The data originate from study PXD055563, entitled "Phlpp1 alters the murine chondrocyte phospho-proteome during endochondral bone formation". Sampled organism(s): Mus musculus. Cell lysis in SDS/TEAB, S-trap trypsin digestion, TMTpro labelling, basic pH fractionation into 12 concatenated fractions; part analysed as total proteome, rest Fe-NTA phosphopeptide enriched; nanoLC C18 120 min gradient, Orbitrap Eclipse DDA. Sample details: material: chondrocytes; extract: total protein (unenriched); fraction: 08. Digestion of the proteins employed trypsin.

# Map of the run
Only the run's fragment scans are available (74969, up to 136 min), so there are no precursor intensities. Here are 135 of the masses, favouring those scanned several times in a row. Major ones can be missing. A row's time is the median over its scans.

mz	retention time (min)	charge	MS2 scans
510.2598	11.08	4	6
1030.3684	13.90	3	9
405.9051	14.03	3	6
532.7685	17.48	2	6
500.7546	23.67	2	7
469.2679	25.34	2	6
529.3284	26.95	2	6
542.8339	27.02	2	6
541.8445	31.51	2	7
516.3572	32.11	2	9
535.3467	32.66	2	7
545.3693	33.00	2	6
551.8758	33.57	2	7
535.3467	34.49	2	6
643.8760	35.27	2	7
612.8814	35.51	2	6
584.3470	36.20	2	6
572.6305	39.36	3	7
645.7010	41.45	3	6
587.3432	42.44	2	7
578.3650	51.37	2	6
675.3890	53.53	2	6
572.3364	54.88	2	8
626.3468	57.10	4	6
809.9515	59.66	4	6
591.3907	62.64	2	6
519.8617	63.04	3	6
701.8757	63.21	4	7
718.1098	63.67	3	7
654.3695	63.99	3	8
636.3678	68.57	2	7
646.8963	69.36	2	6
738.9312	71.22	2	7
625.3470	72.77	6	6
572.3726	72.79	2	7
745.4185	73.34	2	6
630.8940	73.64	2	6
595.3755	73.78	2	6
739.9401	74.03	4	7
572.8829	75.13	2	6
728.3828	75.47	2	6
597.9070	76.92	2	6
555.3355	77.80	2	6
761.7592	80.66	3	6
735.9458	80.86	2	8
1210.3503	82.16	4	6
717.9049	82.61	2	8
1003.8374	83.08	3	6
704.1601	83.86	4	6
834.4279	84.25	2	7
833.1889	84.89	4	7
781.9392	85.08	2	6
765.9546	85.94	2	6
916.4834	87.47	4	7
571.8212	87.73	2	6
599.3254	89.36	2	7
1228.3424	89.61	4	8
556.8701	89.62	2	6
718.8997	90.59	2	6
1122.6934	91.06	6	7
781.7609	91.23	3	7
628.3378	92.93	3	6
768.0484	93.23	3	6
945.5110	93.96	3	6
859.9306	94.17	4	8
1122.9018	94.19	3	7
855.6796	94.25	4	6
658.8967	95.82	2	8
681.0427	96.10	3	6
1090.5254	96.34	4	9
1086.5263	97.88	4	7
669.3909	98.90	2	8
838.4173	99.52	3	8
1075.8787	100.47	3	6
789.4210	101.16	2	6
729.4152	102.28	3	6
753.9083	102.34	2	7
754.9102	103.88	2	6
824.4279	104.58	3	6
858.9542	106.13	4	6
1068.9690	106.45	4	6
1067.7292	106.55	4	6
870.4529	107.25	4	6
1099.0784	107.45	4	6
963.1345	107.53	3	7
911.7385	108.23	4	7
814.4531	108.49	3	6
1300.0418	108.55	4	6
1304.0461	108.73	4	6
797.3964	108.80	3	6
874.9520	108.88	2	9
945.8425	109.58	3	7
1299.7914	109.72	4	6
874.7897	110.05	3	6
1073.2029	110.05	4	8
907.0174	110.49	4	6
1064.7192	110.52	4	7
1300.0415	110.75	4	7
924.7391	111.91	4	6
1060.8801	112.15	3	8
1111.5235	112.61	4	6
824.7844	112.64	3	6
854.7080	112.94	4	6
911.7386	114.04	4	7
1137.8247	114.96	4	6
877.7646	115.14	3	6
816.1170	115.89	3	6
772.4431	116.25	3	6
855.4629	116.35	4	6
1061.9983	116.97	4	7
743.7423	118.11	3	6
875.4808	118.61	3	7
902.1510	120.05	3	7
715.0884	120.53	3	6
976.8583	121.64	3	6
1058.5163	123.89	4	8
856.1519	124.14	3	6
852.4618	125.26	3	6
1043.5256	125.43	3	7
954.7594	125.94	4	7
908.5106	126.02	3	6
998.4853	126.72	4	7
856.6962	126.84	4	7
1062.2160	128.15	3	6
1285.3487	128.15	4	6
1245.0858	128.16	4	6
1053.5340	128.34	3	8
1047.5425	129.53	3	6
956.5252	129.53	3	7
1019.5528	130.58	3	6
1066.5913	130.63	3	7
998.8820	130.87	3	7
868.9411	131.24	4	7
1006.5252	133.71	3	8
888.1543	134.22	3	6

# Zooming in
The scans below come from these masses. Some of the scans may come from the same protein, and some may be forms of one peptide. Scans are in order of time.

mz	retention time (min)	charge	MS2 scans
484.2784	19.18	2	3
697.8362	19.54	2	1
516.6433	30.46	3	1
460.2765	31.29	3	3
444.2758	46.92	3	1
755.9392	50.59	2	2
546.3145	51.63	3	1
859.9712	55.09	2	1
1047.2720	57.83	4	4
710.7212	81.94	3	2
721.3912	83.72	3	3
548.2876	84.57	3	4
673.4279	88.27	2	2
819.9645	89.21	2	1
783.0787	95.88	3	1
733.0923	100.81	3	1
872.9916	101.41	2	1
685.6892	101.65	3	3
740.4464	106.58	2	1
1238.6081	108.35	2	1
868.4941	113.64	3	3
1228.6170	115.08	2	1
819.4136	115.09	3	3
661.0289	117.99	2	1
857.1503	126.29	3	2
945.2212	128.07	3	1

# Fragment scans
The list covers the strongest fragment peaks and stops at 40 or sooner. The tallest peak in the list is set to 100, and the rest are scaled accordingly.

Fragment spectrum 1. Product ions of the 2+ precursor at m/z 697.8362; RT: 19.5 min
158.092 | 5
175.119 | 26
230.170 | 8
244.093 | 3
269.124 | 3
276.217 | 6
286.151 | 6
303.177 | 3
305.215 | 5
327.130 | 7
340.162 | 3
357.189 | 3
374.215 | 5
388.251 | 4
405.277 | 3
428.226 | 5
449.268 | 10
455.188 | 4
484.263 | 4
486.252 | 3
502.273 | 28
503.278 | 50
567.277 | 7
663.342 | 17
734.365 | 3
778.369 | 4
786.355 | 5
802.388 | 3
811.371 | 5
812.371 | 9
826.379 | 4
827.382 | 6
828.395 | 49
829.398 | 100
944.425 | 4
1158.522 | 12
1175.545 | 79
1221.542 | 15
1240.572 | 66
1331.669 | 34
Potential peptides:
- (tmtpro)-M(ox)DPNDQAQR [99%]
From: Engulfment and cell motility protein 2 (Elmo2, Q8BHL5)
Annotation:
158.092 → y1-17
175.119 → y1
286.151 → y2-17
303.177 → y2
305.215 → whole tag
327.130 → DPN internal
357.189 → y3-17
374.215 → y3
455.188 → PNDQ internal
484.263 → y4-18
502.273 → y4
503.278 → b2-64
567.277 → b2
778.369 → b4
811.371 → y7-17
828.395 → y7
829.398 → b5-64

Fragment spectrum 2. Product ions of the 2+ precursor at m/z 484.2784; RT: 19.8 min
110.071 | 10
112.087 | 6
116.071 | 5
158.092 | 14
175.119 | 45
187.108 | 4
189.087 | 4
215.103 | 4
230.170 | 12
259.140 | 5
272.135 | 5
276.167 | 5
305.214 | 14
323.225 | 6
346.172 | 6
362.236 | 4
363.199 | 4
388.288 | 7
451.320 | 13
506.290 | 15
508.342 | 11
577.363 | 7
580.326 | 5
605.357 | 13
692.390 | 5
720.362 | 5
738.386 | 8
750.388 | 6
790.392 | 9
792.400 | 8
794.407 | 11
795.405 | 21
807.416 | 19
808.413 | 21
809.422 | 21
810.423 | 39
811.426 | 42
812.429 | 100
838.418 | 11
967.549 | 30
Potential peptides:
- (tmtpro)-GSGVSTR [99%]
From: Signal recognition particle subunit SRP54 (Srp54, P14576)
Annotation:
112.087 → R-17 immonium
158.092 → y1-17
175.119 → y1
259.140 → y2-17
276.167 → y2
305.214 → whole tag
346.172 → y3-17
362.236 → b1
363.199 → y3
506.290 → b3
577.363 → a4
605.357 → b4
692.390 → b5
967.549 → precursor

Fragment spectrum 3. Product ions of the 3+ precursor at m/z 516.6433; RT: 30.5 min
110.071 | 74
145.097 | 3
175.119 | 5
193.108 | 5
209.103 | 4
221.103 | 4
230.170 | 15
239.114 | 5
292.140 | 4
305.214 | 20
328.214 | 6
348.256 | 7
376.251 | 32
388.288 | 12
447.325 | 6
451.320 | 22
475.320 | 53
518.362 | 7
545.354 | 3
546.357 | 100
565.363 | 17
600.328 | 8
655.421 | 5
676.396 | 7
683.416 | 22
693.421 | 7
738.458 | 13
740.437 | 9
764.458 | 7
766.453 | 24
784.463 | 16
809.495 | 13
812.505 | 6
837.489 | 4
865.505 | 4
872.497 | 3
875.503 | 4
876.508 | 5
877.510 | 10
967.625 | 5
Potential peptides:
- (tmtpro)-AVAHTAQNK(tmtpro) [99%]
From: Kinesin-like protein KIFC1 (Kifc1, Q9QWT9)
Annotation:
110.071 → H immonium
209.103 → AH internal
221.103 → HT-18 internal
239.114 → HT internal
305.214 → whole tag
348.256 → a1
376.251 → b1
447.325 → a2
451.320 → y1
475.320 → b2
518.362 → a3
546.357 → b3
565.363 → y2
655.421 → a4
676.396 → y3-17
683.416 → b4
693.421 → y3
764.458 → y4
766.453 → b5-18
784.463 → b5
837.489 → b6-18
865.505 → y5

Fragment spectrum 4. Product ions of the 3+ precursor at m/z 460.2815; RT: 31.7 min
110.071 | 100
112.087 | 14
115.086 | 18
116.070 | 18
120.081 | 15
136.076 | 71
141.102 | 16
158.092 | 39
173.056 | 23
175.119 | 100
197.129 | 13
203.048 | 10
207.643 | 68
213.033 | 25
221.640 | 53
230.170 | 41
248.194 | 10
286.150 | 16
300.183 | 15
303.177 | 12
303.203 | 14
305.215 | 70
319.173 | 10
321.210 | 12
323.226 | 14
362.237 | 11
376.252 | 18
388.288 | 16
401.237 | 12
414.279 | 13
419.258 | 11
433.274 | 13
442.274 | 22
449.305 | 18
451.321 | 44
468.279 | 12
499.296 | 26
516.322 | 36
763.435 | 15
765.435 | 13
Potential peptides:
- (tmtpro)-HGQISTK(tmtpro) [85%]
From: F-BAR domain only protein 2 (Fcho2, Q3UQN2)
Annotation:
110.071 → H immonium
221.640 → b1^2
305.215 → whole tag
414.279 → a1
442.274 → b1
451.321 → y1
499.296 → b2

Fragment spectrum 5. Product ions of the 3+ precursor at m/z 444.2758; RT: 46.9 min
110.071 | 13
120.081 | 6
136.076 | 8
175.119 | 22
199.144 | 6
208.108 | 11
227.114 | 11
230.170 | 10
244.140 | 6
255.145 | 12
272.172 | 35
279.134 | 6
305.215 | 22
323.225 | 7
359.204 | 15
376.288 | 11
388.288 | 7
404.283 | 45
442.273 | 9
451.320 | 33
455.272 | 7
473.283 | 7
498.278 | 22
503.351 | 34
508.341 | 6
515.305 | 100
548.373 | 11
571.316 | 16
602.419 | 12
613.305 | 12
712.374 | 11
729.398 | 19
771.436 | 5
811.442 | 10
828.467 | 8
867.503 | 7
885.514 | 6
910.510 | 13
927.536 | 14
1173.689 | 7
Potential peptides:
- (tmtpro)-VVVVDSRPR [99%]
From: Translation initiation factor eIF2B subunit delta (Eif2b4, Q61749)
Annotation:
175.119 → y1
199.144 → VV internal
244.140 → SR internal
255.145 → y2-17
272.172 → y2
305.215 → whole tag
376.288 → a1
404.283 → b1
498.278 → y4-17
503.351 → b2
515.305 → y4
602.419 → b3
613.305 → y5-17
712.374 → y6-17
729.398 → y6
811.442 → y7-17
828.467 → y7
910.510 → y8-17
927.536 → y8

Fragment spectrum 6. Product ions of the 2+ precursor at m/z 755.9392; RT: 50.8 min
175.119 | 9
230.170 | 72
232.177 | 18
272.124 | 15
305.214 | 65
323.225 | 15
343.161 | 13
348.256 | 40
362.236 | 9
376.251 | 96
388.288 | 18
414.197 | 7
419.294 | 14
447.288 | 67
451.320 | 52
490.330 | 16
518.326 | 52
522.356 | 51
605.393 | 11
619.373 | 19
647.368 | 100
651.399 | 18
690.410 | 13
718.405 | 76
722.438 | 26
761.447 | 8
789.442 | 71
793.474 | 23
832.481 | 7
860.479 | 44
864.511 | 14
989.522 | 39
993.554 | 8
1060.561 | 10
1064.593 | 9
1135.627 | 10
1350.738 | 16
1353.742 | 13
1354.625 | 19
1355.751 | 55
Potential peptides:
- (tmtpro)-AAAEAAAEAK(tmtpro) [99%]
From: Melanoma-associated antigen D1 (Maged2, Q9ER67)
Annotation:
272.124 → AAE internal
305.214 → whole tag
343.161 → AAEA internal
348.256 → a1
376.251 → b1
419.294 → a2
447.288 → b2
451.320 → y1
490.330 → a3
518.326 → b3
522.356 → y2
619.373 → a4
647.368 → b4
651.399 → y3
690.410 → a5
718.405 → b5
722.438 → y4
761.447 → a6
789.442 → b6
793.474 → y5
832.481 → a7
860.479 → b7
864.511 → y6
989.522 → b8
993.554 → y7
1060.561 → b9
1064.593 → y8
1135.627 → y9

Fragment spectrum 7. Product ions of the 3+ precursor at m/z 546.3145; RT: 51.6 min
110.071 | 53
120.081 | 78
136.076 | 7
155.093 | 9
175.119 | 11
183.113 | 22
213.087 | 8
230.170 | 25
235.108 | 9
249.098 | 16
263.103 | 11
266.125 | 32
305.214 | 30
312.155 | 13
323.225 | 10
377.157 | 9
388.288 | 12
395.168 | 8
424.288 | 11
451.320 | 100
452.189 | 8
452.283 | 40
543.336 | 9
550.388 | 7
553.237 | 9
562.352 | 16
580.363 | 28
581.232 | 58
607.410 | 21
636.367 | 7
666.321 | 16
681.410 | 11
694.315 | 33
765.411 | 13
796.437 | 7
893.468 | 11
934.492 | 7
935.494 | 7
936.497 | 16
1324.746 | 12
Potential peptides:
- (tmtpro)-FPSEQHGVK(tmtpro) [99%]
From: D-glucuronyl C5-epimerase (Glce, Q9EPS3)
Annotation:
110.071 → H immonium
120.081 → F immonium
266.125 → QH internal
305.214 → whole tag
377.157 → EQH-18 internal
395.168 → EQH internal
424.288 → a1
451.320 → y1
452.189 → EQHG internal
452.283 → b1
550.388 → y2
607.410 → y3
636.367 → b3
765.411 → b4
893.468 → b5

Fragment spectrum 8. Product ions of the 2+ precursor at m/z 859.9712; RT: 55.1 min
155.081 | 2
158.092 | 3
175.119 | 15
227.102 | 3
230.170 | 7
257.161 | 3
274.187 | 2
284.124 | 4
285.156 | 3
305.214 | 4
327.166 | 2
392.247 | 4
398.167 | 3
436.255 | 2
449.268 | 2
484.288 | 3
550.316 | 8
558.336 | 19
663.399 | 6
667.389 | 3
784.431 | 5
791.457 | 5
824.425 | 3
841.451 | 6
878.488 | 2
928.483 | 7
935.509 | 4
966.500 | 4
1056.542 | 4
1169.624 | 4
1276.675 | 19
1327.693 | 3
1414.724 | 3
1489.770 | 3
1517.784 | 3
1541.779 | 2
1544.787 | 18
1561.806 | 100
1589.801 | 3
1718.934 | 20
Potential peptides:
- (tmtpro)-SGTIQSGPEGNLVR [99%]
From: Volume-regulated anion channel subunit LRRC8C (Lrrc8c, Q8R502)
Annotation:
158.092 → y1-17
175.119 → y1
257.161 → y2-17
274.187 → y2
284.124 → GPE internal
285.156 → GNL internal
305.214 → whole tag
392.247 → b1
398.167 → PEGN internal
449.268 → b2
484.288 → y4-17
550.316 → b3
558.336 → y5
663.399 → b4
784.431 → y7
791.457 → b5
824.425 → y8-17
841.451 → y8
878.488 → b6
928.483 → y9
935.509 → b7
1056.542 → y10
1169.624 → y11
1327.693 → y13
1718.934 → precursor

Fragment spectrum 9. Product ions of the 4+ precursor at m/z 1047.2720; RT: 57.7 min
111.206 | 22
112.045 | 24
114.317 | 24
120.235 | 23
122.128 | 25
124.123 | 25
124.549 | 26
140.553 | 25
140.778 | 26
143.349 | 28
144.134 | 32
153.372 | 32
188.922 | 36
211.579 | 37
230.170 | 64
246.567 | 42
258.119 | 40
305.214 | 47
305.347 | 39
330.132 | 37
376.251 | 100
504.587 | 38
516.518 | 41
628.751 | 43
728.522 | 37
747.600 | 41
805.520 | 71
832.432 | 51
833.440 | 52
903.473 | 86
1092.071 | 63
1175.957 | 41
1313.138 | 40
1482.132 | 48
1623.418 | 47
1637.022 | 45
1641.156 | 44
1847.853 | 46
Potential peptides:
- (tmtpro)-APETEAPASQAGTDEPEPEGTAVQVQENQDTRPK(tmtpro) [60%]
From: Melanoma-associated antigen D1 (Maged2, Q9ER67), if the peptide is right
Annotation:
305.214 → whole tag
376.251 → b1
805.520 → y4
832.432 → b5
833.440 → b5+i
903.473 → b6
1092.071 → y17-18^2

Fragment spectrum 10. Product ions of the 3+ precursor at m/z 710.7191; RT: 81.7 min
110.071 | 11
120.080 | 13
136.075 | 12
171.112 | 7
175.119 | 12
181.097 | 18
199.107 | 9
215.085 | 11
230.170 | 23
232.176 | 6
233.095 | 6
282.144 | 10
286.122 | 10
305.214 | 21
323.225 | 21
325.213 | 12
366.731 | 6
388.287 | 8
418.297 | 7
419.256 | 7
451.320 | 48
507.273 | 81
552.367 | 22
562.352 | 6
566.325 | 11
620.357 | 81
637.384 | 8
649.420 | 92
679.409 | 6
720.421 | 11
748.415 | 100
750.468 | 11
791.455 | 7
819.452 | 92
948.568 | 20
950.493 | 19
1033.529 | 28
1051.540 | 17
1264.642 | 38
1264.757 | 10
Potential peptides:
- (tmtpro)-SDLQAMTMPTTPTK(tmtpro) [99%]
From: Melanoma-associated antigen D1 (Maged2, Q9ER67)
Annotation:
171.112 → PT-28 internal
181.097 → PT-18 internal
199.107 → PT internal
215.085 → MT-18 internal
233.095 → MT internal
305.214 → whole tag
325.213 → y3^2
366.731 → y4-18^2
451.320 → y1
507.273 → b2
552.367 → y2
620.357 → b3
649.420 → y3
720.421 → a4
748.415 → b4
750.468 → y4
791.455 → a5
819.452 → b5
948.568 → y6
950.493 → b6
1033.529 → b7-18
1051.540 → b7

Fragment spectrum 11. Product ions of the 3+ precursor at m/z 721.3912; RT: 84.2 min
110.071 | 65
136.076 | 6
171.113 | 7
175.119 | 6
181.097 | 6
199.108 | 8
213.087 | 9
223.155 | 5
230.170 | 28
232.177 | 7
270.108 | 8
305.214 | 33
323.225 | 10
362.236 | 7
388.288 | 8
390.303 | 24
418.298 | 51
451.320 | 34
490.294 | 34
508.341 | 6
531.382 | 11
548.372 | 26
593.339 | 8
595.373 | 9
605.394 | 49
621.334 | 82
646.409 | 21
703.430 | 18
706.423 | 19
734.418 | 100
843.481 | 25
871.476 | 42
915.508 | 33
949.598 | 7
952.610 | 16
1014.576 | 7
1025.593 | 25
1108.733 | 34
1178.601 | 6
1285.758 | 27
Potential peptides:
- (tmtpro)-GQMLHIPTMEN(deam)GPK(tmtpro) [95%]
From: Branched-chain-amino-acid aminotransferase, cytosolic (Bcat1, P24288)
Annotation:
110.071 → H immonium
171.113 → PT-28 internal
181.097 → PT-18 internal
199.108 → PT internal
270.108 → N(deam)GP internal
305.214 → whole tag
362.236 → b1
451.320 → y1
490.294 → b2
548.372 → y2
593.339 → a3
605.394 → y3
621.334 → b3
706.423 → a4
734.418 → b4
843.481 → a5
871.476 → b5
1178.601 → y8

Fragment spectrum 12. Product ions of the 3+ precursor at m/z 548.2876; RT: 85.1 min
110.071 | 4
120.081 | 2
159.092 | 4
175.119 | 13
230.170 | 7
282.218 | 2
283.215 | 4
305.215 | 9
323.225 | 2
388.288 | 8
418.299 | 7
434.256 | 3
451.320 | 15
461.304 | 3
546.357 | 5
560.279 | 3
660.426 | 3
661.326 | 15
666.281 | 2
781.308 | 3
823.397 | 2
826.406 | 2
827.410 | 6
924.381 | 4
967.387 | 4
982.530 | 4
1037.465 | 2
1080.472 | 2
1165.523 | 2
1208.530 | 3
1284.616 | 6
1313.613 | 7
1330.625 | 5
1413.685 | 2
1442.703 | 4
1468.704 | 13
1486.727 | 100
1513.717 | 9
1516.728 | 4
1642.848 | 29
Potential peptides:
- (tmtpro)-LQIWDTAGQER + a sodium ion in place of a proton (+21.982 Da) (site open) [60%]
- (tmtpro)-LQLWDTAGQER with a sodium ion in place of a proton (+21.982 Da) (unlocalised) [25%]
From: Ras-related protein Rab-1B (Rab1b, Q9D1G1) (or a close relative)
Annotation (best match):
159.092 → W immonium
175.119 → y1
305.215 → whole tag
418.299 → b1
546.357 → b2
560.279 → y5
661.326 → y6
781.308 → y7-17
967.387 → y8-17
982.530 → b5
1080.472 → y9-17
1208.530 → y10-17
1642.848 → precursor

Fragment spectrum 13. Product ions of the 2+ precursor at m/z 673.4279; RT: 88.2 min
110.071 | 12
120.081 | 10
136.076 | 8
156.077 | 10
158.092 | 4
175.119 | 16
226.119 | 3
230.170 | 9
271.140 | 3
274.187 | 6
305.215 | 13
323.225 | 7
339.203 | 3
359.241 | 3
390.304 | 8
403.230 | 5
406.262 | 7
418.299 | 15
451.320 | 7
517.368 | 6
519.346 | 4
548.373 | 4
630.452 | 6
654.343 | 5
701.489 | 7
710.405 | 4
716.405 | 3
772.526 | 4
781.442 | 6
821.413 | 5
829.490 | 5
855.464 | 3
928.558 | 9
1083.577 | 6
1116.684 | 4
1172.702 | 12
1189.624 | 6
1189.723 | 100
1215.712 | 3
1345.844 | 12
Potential peptides:
- (tmtpro)-IVLAAQAISR [65%]
- (tmtpro)-LVLAAQALSR [35%]
From: Translation initiation factor eIF2B subunit delta (Eif2b4, Q61749) (or a close relative)
Annotation (best match):
158.092 → y1-17
175.119 → y1
271.140 → AAQ internal
305.215 → whole tag
390.304 → a1
418.299 → b1
517.368 → b2
630.452 → b3
701.489 → b4
716.405 → y7
772.526 → b5
829.490 → y8
928.558 → y9
1345.844 → precursor

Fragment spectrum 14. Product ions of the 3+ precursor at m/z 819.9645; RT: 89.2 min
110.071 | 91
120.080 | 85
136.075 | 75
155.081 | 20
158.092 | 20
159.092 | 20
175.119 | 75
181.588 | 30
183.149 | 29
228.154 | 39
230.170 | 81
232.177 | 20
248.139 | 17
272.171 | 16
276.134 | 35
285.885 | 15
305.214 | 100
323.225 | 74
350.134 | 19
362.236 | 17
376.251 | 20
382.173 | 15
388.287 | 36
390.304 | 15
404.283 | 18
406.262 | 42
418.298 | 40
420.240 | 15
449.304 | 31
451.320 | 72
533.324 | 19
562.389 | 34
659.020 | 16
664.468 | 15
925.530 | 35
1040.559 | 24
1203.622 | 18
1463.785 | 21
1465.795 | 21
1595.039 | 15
Potential peptides: no reliable match

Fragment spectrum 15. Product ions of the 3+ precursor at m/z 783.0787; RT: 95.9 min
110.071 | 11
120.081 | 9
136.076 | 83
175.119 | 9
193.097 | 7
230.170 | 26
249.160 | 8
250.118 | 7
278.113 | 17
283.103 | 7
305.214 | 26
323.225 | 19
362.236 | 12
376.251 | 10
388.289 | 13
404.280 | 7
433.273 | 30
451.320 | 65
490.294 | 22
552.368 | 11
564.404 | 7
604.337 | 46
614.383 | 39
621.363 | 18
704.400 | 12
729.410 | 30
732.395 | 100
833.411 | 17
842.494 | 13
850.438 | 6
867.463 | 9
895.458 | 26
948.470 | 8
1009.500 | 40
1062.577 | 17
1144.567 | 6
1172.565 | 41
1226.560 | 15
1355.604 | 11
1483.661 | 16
Potential peptides:
- (tmtpro)-GAGNQYNYIGYLDYK(tmtpro) [99%]
From: Glycosyltransferase 8 domain-containing protein 1 (Glt8d1, Q6NSU3)
Annotation:
136.076 → Y immonium
250.118 → YN-28 internal
278.113 → YN internal
305.214 → whole tag
362.236 → b1
433.273 → b2
451.320 → y1
490.294 → b3
604.337 → b4
614.383 → y2
704.400 → a5
729.410 → y3
732.395 → b5
842.494 → y4
867.463 → a6
895.458 → b6
1009.500 → b7
1062.577 → y6
1144.567 → a8
1172.565 → b8

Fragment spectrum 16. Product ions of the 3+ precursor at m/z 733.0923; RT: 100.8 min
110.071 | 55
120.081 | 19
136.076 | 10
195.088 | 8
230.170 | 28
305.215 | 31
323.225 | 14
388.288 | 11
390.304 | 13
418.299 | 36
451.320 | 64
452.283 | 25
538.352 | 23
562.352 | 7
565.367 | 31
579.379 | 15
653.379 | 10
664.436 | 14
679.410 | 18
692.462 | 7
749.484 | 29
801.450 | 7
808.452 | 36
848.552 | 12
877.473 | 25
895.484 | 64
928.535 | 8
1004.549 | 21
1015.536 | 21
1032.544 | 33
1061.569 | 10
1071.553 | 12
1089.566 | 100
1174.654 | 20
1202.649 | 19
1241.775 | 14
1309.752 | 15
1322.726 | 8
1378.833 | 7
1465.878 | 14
Potential peptides:
- (tmtpro)-LFNESHGIFVGLQK(tmtpro) [99%]
From: Nuclear pore complex protein Nup85 (Nup85, Q8R480)
Annotation:
110.071 → H immonium
120.081 → F immonium
195.088 → HG internal
305.215 → whole tag
390.304 → a1
418.299 → b1
451.320 → y1
562.352 → y2-17
565.367 → b2
579.379 → y2
679.410 → b3
692.462 → y3
749.484 → y4
808.452 → b4
848.552 → y5
877.473 → b5-18
895.484 → b5
1004.549 → a6
1032.544 → b6
1061.569 → a7
1071.553 → b7-18
1089.566 → b7
1174.654 → a8
1202.649 → b8

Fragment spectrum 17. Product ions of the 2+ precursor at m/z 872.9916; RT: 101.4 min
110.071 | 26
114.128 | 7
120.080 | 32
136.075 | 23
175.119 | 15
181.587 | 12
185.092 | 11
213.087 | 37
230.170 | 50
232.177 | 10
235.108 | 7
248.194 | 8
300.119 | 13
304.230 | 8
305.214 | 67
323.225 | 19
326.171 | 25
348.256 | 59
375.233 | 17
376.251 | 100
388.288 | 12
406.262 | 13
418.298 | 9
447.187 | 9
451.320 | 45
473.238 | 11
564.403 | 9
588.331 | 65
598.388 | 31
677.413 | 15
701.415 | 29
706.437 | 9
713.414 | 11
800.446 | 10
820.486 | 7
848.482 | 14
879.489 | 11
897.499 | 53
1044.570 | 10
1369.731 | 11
Potential peptides:
- (tmtpro)-APDLFPSDFK(tmtpro) [99%]
From: Transcription initiation factor IIB (Gtf2b, P62915)
Annotation:
120.080 → F immonium
185.092 → PS internal
213.087 → PD internal
300.119 → PSD internal
305.214 → whole tag
326.171 → PDL internal
348.256 → a1
376.251 → b1
447.187 → FPSD internal
451.320 → y1
473.238 → PDLF internal
588.331 → b3
598.388 → y2
701.415 → b4
713.414 → y3
800.446 → y4
820.486 → a5
848.482 → b5
879.489 → y5-18
897.499 → y5
1044.570 → y6
1369.731 → y9

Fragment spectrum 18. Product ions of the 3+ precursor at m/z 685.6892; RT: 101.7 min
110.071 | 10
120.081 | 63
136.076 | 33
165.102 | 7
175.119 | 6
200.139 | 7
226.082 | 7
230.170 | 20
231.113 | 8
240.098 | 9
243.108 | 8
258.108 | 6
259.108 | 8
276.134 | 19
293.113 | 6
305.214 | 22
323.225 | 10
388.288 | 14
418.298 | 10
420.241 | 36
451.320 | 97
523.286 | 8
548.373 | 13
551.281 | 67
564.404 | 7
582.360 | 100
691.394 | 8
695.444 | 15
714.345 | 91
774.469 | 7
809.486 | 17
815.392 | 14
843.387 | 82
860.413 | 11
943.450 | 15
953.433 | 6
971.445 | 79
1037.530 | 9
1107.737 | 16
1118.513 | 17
Potential peptides:
- (tmtpro)-DMYEQFQNIMK(tmtpro) [99%]
From: Signal recognition particle subunit SRP54 (Srp54, P14576)
Annotation:
120.081 → F immonium
136.076 → Y immonium
240.098 → EQ-18 internal
243.108 → QN internal
258.108 → EQ internal
276.134 → QF internal
293.113 → YE internal
305.214 → whole tag
420.241 → b1
451.320 → y1
523.286 → a2
551.281 → b2
582.360 → y2
695.444 → y3
714.345 → b3
809.486 → y4
815.392 → a4
843.387 → b4
943.450 → a5
953.433 → b5-18
971.445 → b5
1118.513 → b6

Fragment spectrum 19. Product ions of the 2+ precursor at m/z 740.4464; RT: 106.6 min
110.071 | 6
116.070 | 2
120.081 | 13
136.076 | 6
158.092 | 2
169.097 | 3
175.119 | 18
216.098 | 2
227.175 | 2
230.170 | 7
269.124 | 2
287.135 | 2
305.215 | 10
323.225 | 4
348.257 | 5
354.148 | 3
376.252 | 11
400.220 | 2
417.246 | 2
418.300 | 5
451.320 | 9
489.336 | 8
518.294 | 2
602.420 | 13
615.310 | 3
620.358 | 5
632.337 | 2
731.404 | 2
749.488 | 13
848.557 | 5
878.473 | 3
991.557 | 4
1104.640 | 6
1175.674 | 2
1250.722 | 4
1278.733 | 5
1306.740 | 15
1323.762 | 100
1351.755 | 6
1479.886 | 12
Potential peptides:
- (tmtpro)-ALLFVNTLER [99%]
From: Probable ATP-dependent RNA helicase DDX56 (Ddx56, Q9D0R4)
Annotation:
120.081 → F immonium
158.092 → y1-17
175.119 → y1
287.135 → y2-17
305.215 → whole tag
348.257 → a1
376.252 → b1
400.220 → y3-17
417.246 → y3
489.336 → b2
518.294 → y4
602.420 → b3
615.310 → y5-17
632.337 → y5
731.404 → y6
749.488 → b4
848.557 → b5
878.473 → y7
991.557 → y8
1104.640 → y9
1479.886 → precursor

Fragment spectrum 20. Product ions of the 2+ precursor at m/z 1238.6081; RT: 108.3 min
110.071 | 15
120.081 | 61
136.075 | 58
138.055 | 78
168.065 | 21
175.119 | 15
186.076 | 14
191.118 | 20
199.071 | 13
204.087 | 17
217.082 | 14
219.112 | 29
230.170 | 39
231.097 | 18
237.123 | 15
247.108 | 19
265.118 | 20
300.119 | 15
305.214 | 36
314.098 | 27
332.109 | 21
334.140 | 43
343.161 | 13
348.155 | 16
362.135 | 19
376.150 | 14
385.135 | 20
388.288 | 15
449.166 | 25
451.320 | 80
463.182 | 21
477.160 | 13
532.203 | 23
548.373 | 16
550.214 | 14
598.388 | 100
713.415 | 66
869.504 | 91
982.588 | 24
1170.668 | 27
Potential peptides:
- FADDTYTESYISTIGVDFK(tmtpro) [99%]
From: Ras-related protein Rab-1B (Rab1b, Q9D1G1) (or a close relative)
Annotation:
120.081 → F immonium
136.075 → Y immonium
191.118 → a2
199.071 → DT-18 internal
217.082 → DT internal
219.112 → b2
231.097 → TE internal
237.123 → TY-28 internal
247.108 → TY-18 internal
265.118 → TY internal
305.214 → whole tag
314.098 → DDT-18 internal
332.109 → DDT internal
334.140 → b3
449.166 → b4
451.320 → y1
532.203 → b5-18
550.214 → b5
598.388 → y2
713.415 → y3
869.504 → y5
982.588 → y6
1170.668 → y8

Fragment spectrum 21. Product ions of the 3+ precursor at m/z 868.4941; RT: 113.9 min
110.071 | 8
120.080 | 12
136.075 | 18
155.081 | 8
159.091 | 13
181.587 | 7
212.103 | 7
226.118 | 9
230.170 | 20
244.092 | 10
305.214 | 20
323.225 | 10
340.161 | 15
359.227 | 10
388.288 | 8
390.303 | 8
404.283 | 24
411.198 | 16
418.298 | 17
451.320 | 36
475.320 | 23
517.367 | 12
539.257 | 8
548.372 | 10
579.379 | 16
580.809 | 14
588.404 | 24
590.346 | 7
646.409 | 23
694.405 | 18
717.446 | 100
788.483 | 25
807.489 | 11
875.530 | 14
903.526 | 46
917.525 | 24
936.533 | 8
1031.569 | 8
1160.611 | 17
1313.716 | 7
Potential peptides:
- (tmtpro)-VAIEWPGANAQLLEIDQK(tmtpro) [99%]
From: Engulfment and cell motility protein 2 (Elmo2, Q8BHL5)
Annotation:
155.081 → PG internal
159.091 → W immonium
226.118 → PGA internal
244.092 → DQ internal
305.214 → whole tag
340.161 → PGAN internal
404.283 → b1
411.198 → PGANA internal
451.320 → y1
475.320 → b2
539.257 → PGANAQ internal
579.379 → y2
588.404 → b3
694.405 → y3
717.446 → b4
807.489 → y4
875.530 → a5
903.526 → b5
936.533 → y5
1313.716 → b10

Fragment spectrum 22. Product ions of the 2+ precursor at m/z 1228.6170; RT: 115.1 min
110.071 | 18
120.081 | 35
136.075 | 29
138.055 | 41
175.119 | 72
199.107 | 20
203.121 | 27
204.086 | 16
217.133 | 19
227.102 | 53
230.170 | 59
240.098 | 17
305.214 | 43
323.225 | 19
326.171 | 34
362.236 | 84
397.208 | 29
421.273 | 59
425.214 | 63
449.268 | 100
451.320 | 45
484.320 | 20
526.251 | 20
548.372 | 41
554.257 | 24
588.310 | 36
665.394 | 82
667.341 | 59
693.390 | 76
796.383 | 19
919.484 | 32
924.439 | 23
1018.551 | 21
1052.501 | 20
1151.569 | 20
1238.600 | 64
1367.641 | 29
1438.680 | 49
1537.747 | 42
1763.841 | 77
Potential peptides:
- (tmtpro)-GSPFPEVAESVQQELESYR [99%]
From: Sec1 family domain-containing protein 1 (Scfd1, Q8BRF7)
Annotation:
120.081 → F immonium
136.075 → Y immonium
175.119 → y1
199.107 → PE-28 internal
227.102 → PE internal
305.214 → whole tag
326.171 → PEV internal
362.236 → b1
397.208 → PEVA internal
421.273 → a2
425.214 → y3
449.268 → b2
526.251 → PEVAE internal
554.257 → y4
665.394 → a4
667.341 → y5
693.390 → b4
796.383 → y6
919.484 → b6
924.439 → y7
1018.551 → b7
1052.501 → y8
1151.569 → y9
1238.600 → y10
1367.641 → y11
1438.680 → y12
1537.747 → y13
1763.841 → y15

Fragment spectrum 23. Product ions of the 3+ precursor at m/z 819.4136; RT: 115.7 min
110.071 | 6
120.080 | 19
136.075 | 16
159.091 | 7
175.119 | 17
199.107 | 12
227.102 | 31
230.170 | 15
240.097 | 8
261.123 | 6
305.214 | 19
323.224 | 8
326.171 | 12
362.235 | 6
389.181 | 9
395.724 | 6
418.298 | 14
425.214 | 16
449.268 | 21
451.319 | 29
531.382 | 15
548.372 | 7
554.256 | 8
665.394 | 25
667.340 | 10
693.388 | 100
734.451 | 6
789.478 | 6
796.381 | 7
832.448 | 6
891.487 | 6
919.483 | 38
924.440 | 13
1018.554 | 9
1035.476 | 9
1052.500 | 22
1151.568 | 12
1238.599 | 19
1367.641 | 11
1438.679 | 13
The same neutral mass as scan 22, in a different charge state. Recurring here: that scan's y5, y6, y7, y8, y9, y10, y11 and y12.
Potential peptides:
- (tmtpro)-GSPFPEVAESVQQELESYR [99%]
From: Sec1 family domain-containing protein 1 (Scfd1, Q8BRF7)
Annotation:
120.080 → F immonium
136.075 → Y immonium
175.119 → y1
199.107 → PE-28 internal
227.102 → PE internal
305.214 → whole tag
326.171 → PEV internal
362.235 → b1
425.214 → y3
449.268 → b2
554.256 → y4
665.394 → a4
667.340 → y5
693.388 → b4
796.381 → y6
891.487 → a6
919.483 → b6
924.440 → y7
1018.554 → b7
1035.476 → y8-17
1052.500 → y8
1151.568 → y9
1238.599 → y10
1367.641 → y11
1438.679 → y12

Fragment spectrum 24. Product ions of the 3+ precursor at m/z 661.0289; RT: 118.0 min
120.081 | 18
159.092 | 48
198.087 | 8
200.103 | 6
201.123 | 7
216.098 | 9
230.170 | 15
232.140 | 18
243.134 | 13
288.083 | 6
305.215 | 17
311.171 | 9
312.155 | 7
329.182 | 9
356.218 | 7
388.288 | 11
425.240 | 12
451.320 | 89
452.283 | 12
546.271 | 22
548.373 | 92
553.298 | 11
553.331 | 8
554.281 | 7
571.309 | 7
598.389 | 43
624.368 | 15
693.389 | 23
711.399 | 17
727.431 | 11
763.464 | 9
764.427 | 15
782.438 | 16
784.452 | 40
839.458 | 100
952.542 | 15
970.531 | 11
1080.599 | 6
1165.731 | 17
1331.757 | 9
Potential peptides:
- QSILELAQQWGEFK(tmtpro) [99%]
From: Branched-chain-amino-acid aminotransferase, cytosolic (Bcat1, P24288)
Annotation:
120.081 → F immonium
159.092 → W immonium
198.087 → b2-18
200.103 → AQ internal
201.123 → SI internal
216.098 → b2
243.134 → LE internal
305.215 → whole tag
311.171 → b3-18
312.155 → b3-17
329.182 → b3
356.218 → ILE internal
425.240 → b4-17
451.320 → y1
553.298 → b5-18
554.281 → b5-17
571.309 → b5
598.389 → y2
727.431 → y3
784.452 → y4
970.531 → y5

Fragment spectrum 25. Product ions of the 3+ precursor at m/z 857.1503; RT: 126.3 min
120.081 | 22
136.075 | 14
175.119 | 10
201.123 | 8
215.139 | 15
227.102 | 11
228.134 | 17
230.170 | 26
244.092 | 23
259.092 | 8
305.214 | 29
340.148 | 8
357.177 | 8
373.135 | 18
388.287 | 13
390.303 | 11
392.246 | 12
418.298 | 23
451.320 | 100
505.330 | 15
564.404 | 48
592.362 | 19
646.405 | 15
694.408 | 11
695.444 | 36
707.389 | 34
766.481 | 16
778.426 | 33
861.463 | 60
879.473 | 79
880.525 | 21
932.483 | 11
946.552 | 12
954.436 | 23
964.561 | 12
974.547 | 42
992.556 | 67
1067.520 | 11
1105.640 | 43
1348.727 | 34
Potential peptides:
- (tmtpro)-SLSN(deam)ATIINEEVLNAMLK(tmtpro) [99%]
From: Signal recognition particle subunit SRP54 (Srp54, P14576)
Annotation:
201.123 → LS internal
215.139 → TI internal
228.134 → IN internal
244.092 → NE internal
259.092 → EE internal
305.214 → whole tag
357.177 → INE internal
373.135 → NEE internal
392.246 → b1
451.320 → y1
505.330 → b2
564.404 → y2
592.362 → b3
695.444 → y3
707.389 → b4
766.481 → y4
778.426 → b5
861.463 → b6-18
879.473 → b6
880.525 → y5
964.561 → a7
974.547 → b7-18
992.556 → b7
1105.640 → b8
1348.727 → b10

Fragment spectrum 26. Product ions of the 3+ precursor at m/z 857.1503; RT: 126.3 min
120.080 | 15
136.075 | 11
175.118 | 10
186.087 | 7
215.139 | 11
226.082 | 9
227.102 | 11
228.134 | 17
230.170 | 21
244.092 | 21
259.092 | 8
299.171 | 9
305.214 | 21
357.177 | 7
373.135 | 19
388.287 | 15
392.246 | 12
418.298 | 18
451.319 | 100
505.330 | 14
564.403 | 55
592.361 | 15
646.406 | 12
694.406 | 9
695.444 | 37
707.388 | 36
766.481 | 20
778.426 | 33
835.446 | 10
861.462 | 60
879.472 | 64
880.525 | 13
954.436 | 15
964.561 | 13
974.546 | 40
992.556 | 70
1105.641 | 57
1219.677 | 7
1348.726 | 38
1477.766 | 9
Same precursor as scan 25 and at about the same time. Shared peaks include that scan's b7, b8, b10, y1, y2, y3, y4 and y5.
Potential peptides:
- (tmtpro)-SLSN(deam)ATIINEEVLNAMLK(tmtpro) [99%]
From: Signal recognition particle subunit SRP54 (Srp54, P14576)
Annotation:
186.087 → NA internal
215.139 → TI internal
226.082 → NE-18 internal
228.134 → IN internal
244.092 → NE internal
259.092 → EE internal
299.171 → LNA internal
305.214 → whole tag
357.177 → INE internal
373.135 → NEE internal
392.246 → b1
451.319 → y1
505.330 → b2
564.403 → y2
592.361 → b3
695.444 → y3
707.388 → b4
766.481 → y4
778.426 → b5
861.462 → b6-18
879.472 → b6
880.525 → y5
964.561 → a7
974.546 → b7-18
992.556 → b7
1105.641 → b8
1219.677 → b9
1348.726 → b10
1477.766 → b11

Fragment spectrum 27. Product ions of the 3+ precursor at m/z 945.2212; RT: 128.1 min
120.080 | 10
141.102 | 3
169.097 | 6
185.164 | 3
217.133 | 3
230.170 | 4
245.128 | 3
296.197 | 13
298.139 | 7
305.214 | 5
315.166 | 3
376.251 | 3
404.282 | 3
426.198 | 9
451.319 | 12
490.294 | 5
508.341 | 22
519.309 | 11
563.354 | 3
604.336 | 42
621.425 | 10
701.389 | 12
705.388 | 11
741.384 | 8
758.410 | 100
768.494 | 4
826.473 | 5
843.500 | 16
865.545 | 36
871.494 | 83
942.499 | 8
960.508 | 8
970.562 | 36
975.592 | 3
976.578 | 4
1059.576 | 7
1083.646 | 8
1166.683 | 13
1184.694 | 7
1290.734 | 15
Potential peptides:
- (tmtpro)-ANNPGIVLTFVLPAEQPFLGK(tmtpro) [99%]
From: Probable ATP-dependent RNA helicase DDX56 (Ddx56, Q9D0R4)
Annotation:
120.080 → F immonium
141.102 → PA-28 internal
169.097 → PA internal
217.133 → PF-28 internal
245.128 → PF internal
298.139 → PAE internal
305.214 → whole tag
376.251 → b1
426.198 → PAEQ internal
451.319 → y1
490.294 → b2
508.341 → y2
604.336 → b3
621.425 → y3
701.389 → b4
741.384 → b5-17
758.410 → b5
768.494 → y4
843.500 → a6
865.545 → y5
871.494 → b6
970.562 → b7
976.578 → y6-17
1083.646 → b8
1166.683 → b9-18
1184.694 → b9
1290.734 → y9

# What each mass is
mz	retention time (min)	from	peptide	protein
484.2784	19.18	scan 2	(tmtpro)-GSGVSTR	Srp54
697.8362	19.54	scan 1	(tmtpro)-M(ox)DPNDQAQR	Elmo2
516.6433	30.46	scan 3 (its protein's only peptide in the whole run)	(tmtpro)-AVAHTAQNK(tmtpro)	Kifc1 (rests on one peptide)
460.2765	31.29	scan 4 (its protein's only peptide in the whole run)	(tmtpro)-HGQISTK(tmtpro)	Fcho2 (rests on one peptide)
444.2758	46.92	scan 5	(tmtpro)-VVVVDSRPR	Eif2b4
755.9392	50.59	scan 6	(tmtpro)-AAAEAAAEAK(tmtpro)	Maged2
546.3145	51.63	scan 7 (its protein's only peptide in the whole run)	(tmtpro)-FPSEQHGVK(tmtpro)	Glce (rests on one peptide)
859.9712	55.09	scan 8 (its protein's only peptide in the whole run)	(tmtpro)-SGTIQSGPEGNLVR	Lrrc8c (rests on one peptide)
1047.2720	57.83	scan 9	(tmtpro)-APETEAPASQAGTDEPEPEGTAVQVQENQDTRPK(tmtpro) (uncertain)	Maged2, if the peptide is right
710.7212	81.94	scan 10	(tmtpro)-SDLQAMTMPTTPTK(tmtpro)	Maged2
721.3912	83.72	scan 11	(tmtpro)-GQMLHIPTMEN(deam)GPK(tmtpro)	Bcat1
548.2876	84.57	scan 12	(tmtpro)-LQIWDTAGQER, carrying a sodium ion in place of a proton (+21.982 Da) at an undetermined site (I or L uncertain)	Rab1b (or a close relative)
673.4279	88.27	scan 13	(tmtpro)-IVLAAQAISR (I or L uncertain)	Eif2b4 (or a close relative)
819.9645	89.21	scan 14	unassigned	-
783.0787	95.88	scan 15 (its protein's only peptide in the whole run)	(tmtpro)-GAGNQYNYIGYLDYK(tmtpro)	Glt8d1 (rests on one peptide)
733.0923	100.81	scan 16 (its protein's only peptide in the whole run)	(tmtpro)-LFNESHGIFVGLQK(tmtpro)	Nup85 (rests on one peptide)
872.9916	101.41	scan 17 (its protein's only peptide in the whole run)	(tmtpro)-APDLFPSDFK(tmtpro)	Gtf2b (rests on one peptide)
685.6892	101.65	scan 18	(tmtpro)-DMYEQFQNIMK(tmtpro)	Srp54
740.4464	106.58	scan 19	(tmtpro)-ALLFVNTLER	Ddx56
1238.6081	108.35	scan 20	FADDTYTESYISTIGVDFK(tmtpro)	Rab1b (or a close relative)
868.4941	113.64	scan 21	(tmtpro)-VAIEWPGANAQLLEIDQK(tmtpro)	Elmo2
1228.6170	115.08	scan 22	(tmtpro)-GSPFPEVAESVQQELESYR	Scfd1
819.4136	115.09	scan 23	(tmtpro)-GSPFPEVAESVQQELESYR	Scfd1
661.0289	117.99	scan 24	QSILELAQQWGEFK(tmtpro)	Bcat1
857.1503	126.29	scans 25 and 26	(tmtpro)-SLSN(deam)ATIINEEVLNAMLK(tmtpro)	Srp54
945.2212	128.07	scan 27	(tmtpro)-ANNPGIVLTFVLPAEQPFLGK(tmtpro)	Ddx56

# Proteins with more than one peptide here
- Scans 1 and 21: 2 peptides of Engulfment and cell motility protein 2 (Elmo2, Q8BHL5). These scans cover residues 10-27 and 317-325 of its 732 residues.
- Scans 2, 18, 25 and 26: 3 peptides of Signal recognition particle subunit SRP54 (Srp54, P14576). These scans cover residues 16-33, 331-341 and 409-415 of its 504 residues.
- Scans 5 and 13: 2 peptides of Translation initiation factor eIF2B subunit delta (Eif2b4, Q61749). These scans cover residues 313-322 and 359-367 of its 524 residues. 1 of the peptides could also come from a close relative.
- Scans 6 and 10: 2 peptides of Melanoma-associated antigen D1 (Maged2, Q9ER67). These scans cover residues 111-124 and 485-494 of its 616 residues. Scan 9 may belong here too.
- Scans 11 and 24: 2 peptides of Branched-chain-amino-acid aminotransferase, cytosolic (Bcat1, P24288). These scans cover residues 292-305 and 347-360 of its 386 residues.
- Scans 12 and 20: 2 peptides of Ras-related protein Rab-1B (Rab1b, Q9D1G1). These scans cover residues 28-46 and 59-69 of its 201 residues. Each could also come from a close relative.
- Scans 19 and 27: 2 peptides of Probable ATP-dependent RNA helicase DDX56 (Ddx56, Q9D0R4). These scans cover residues 261-270 and 379-399 of its 546 residues.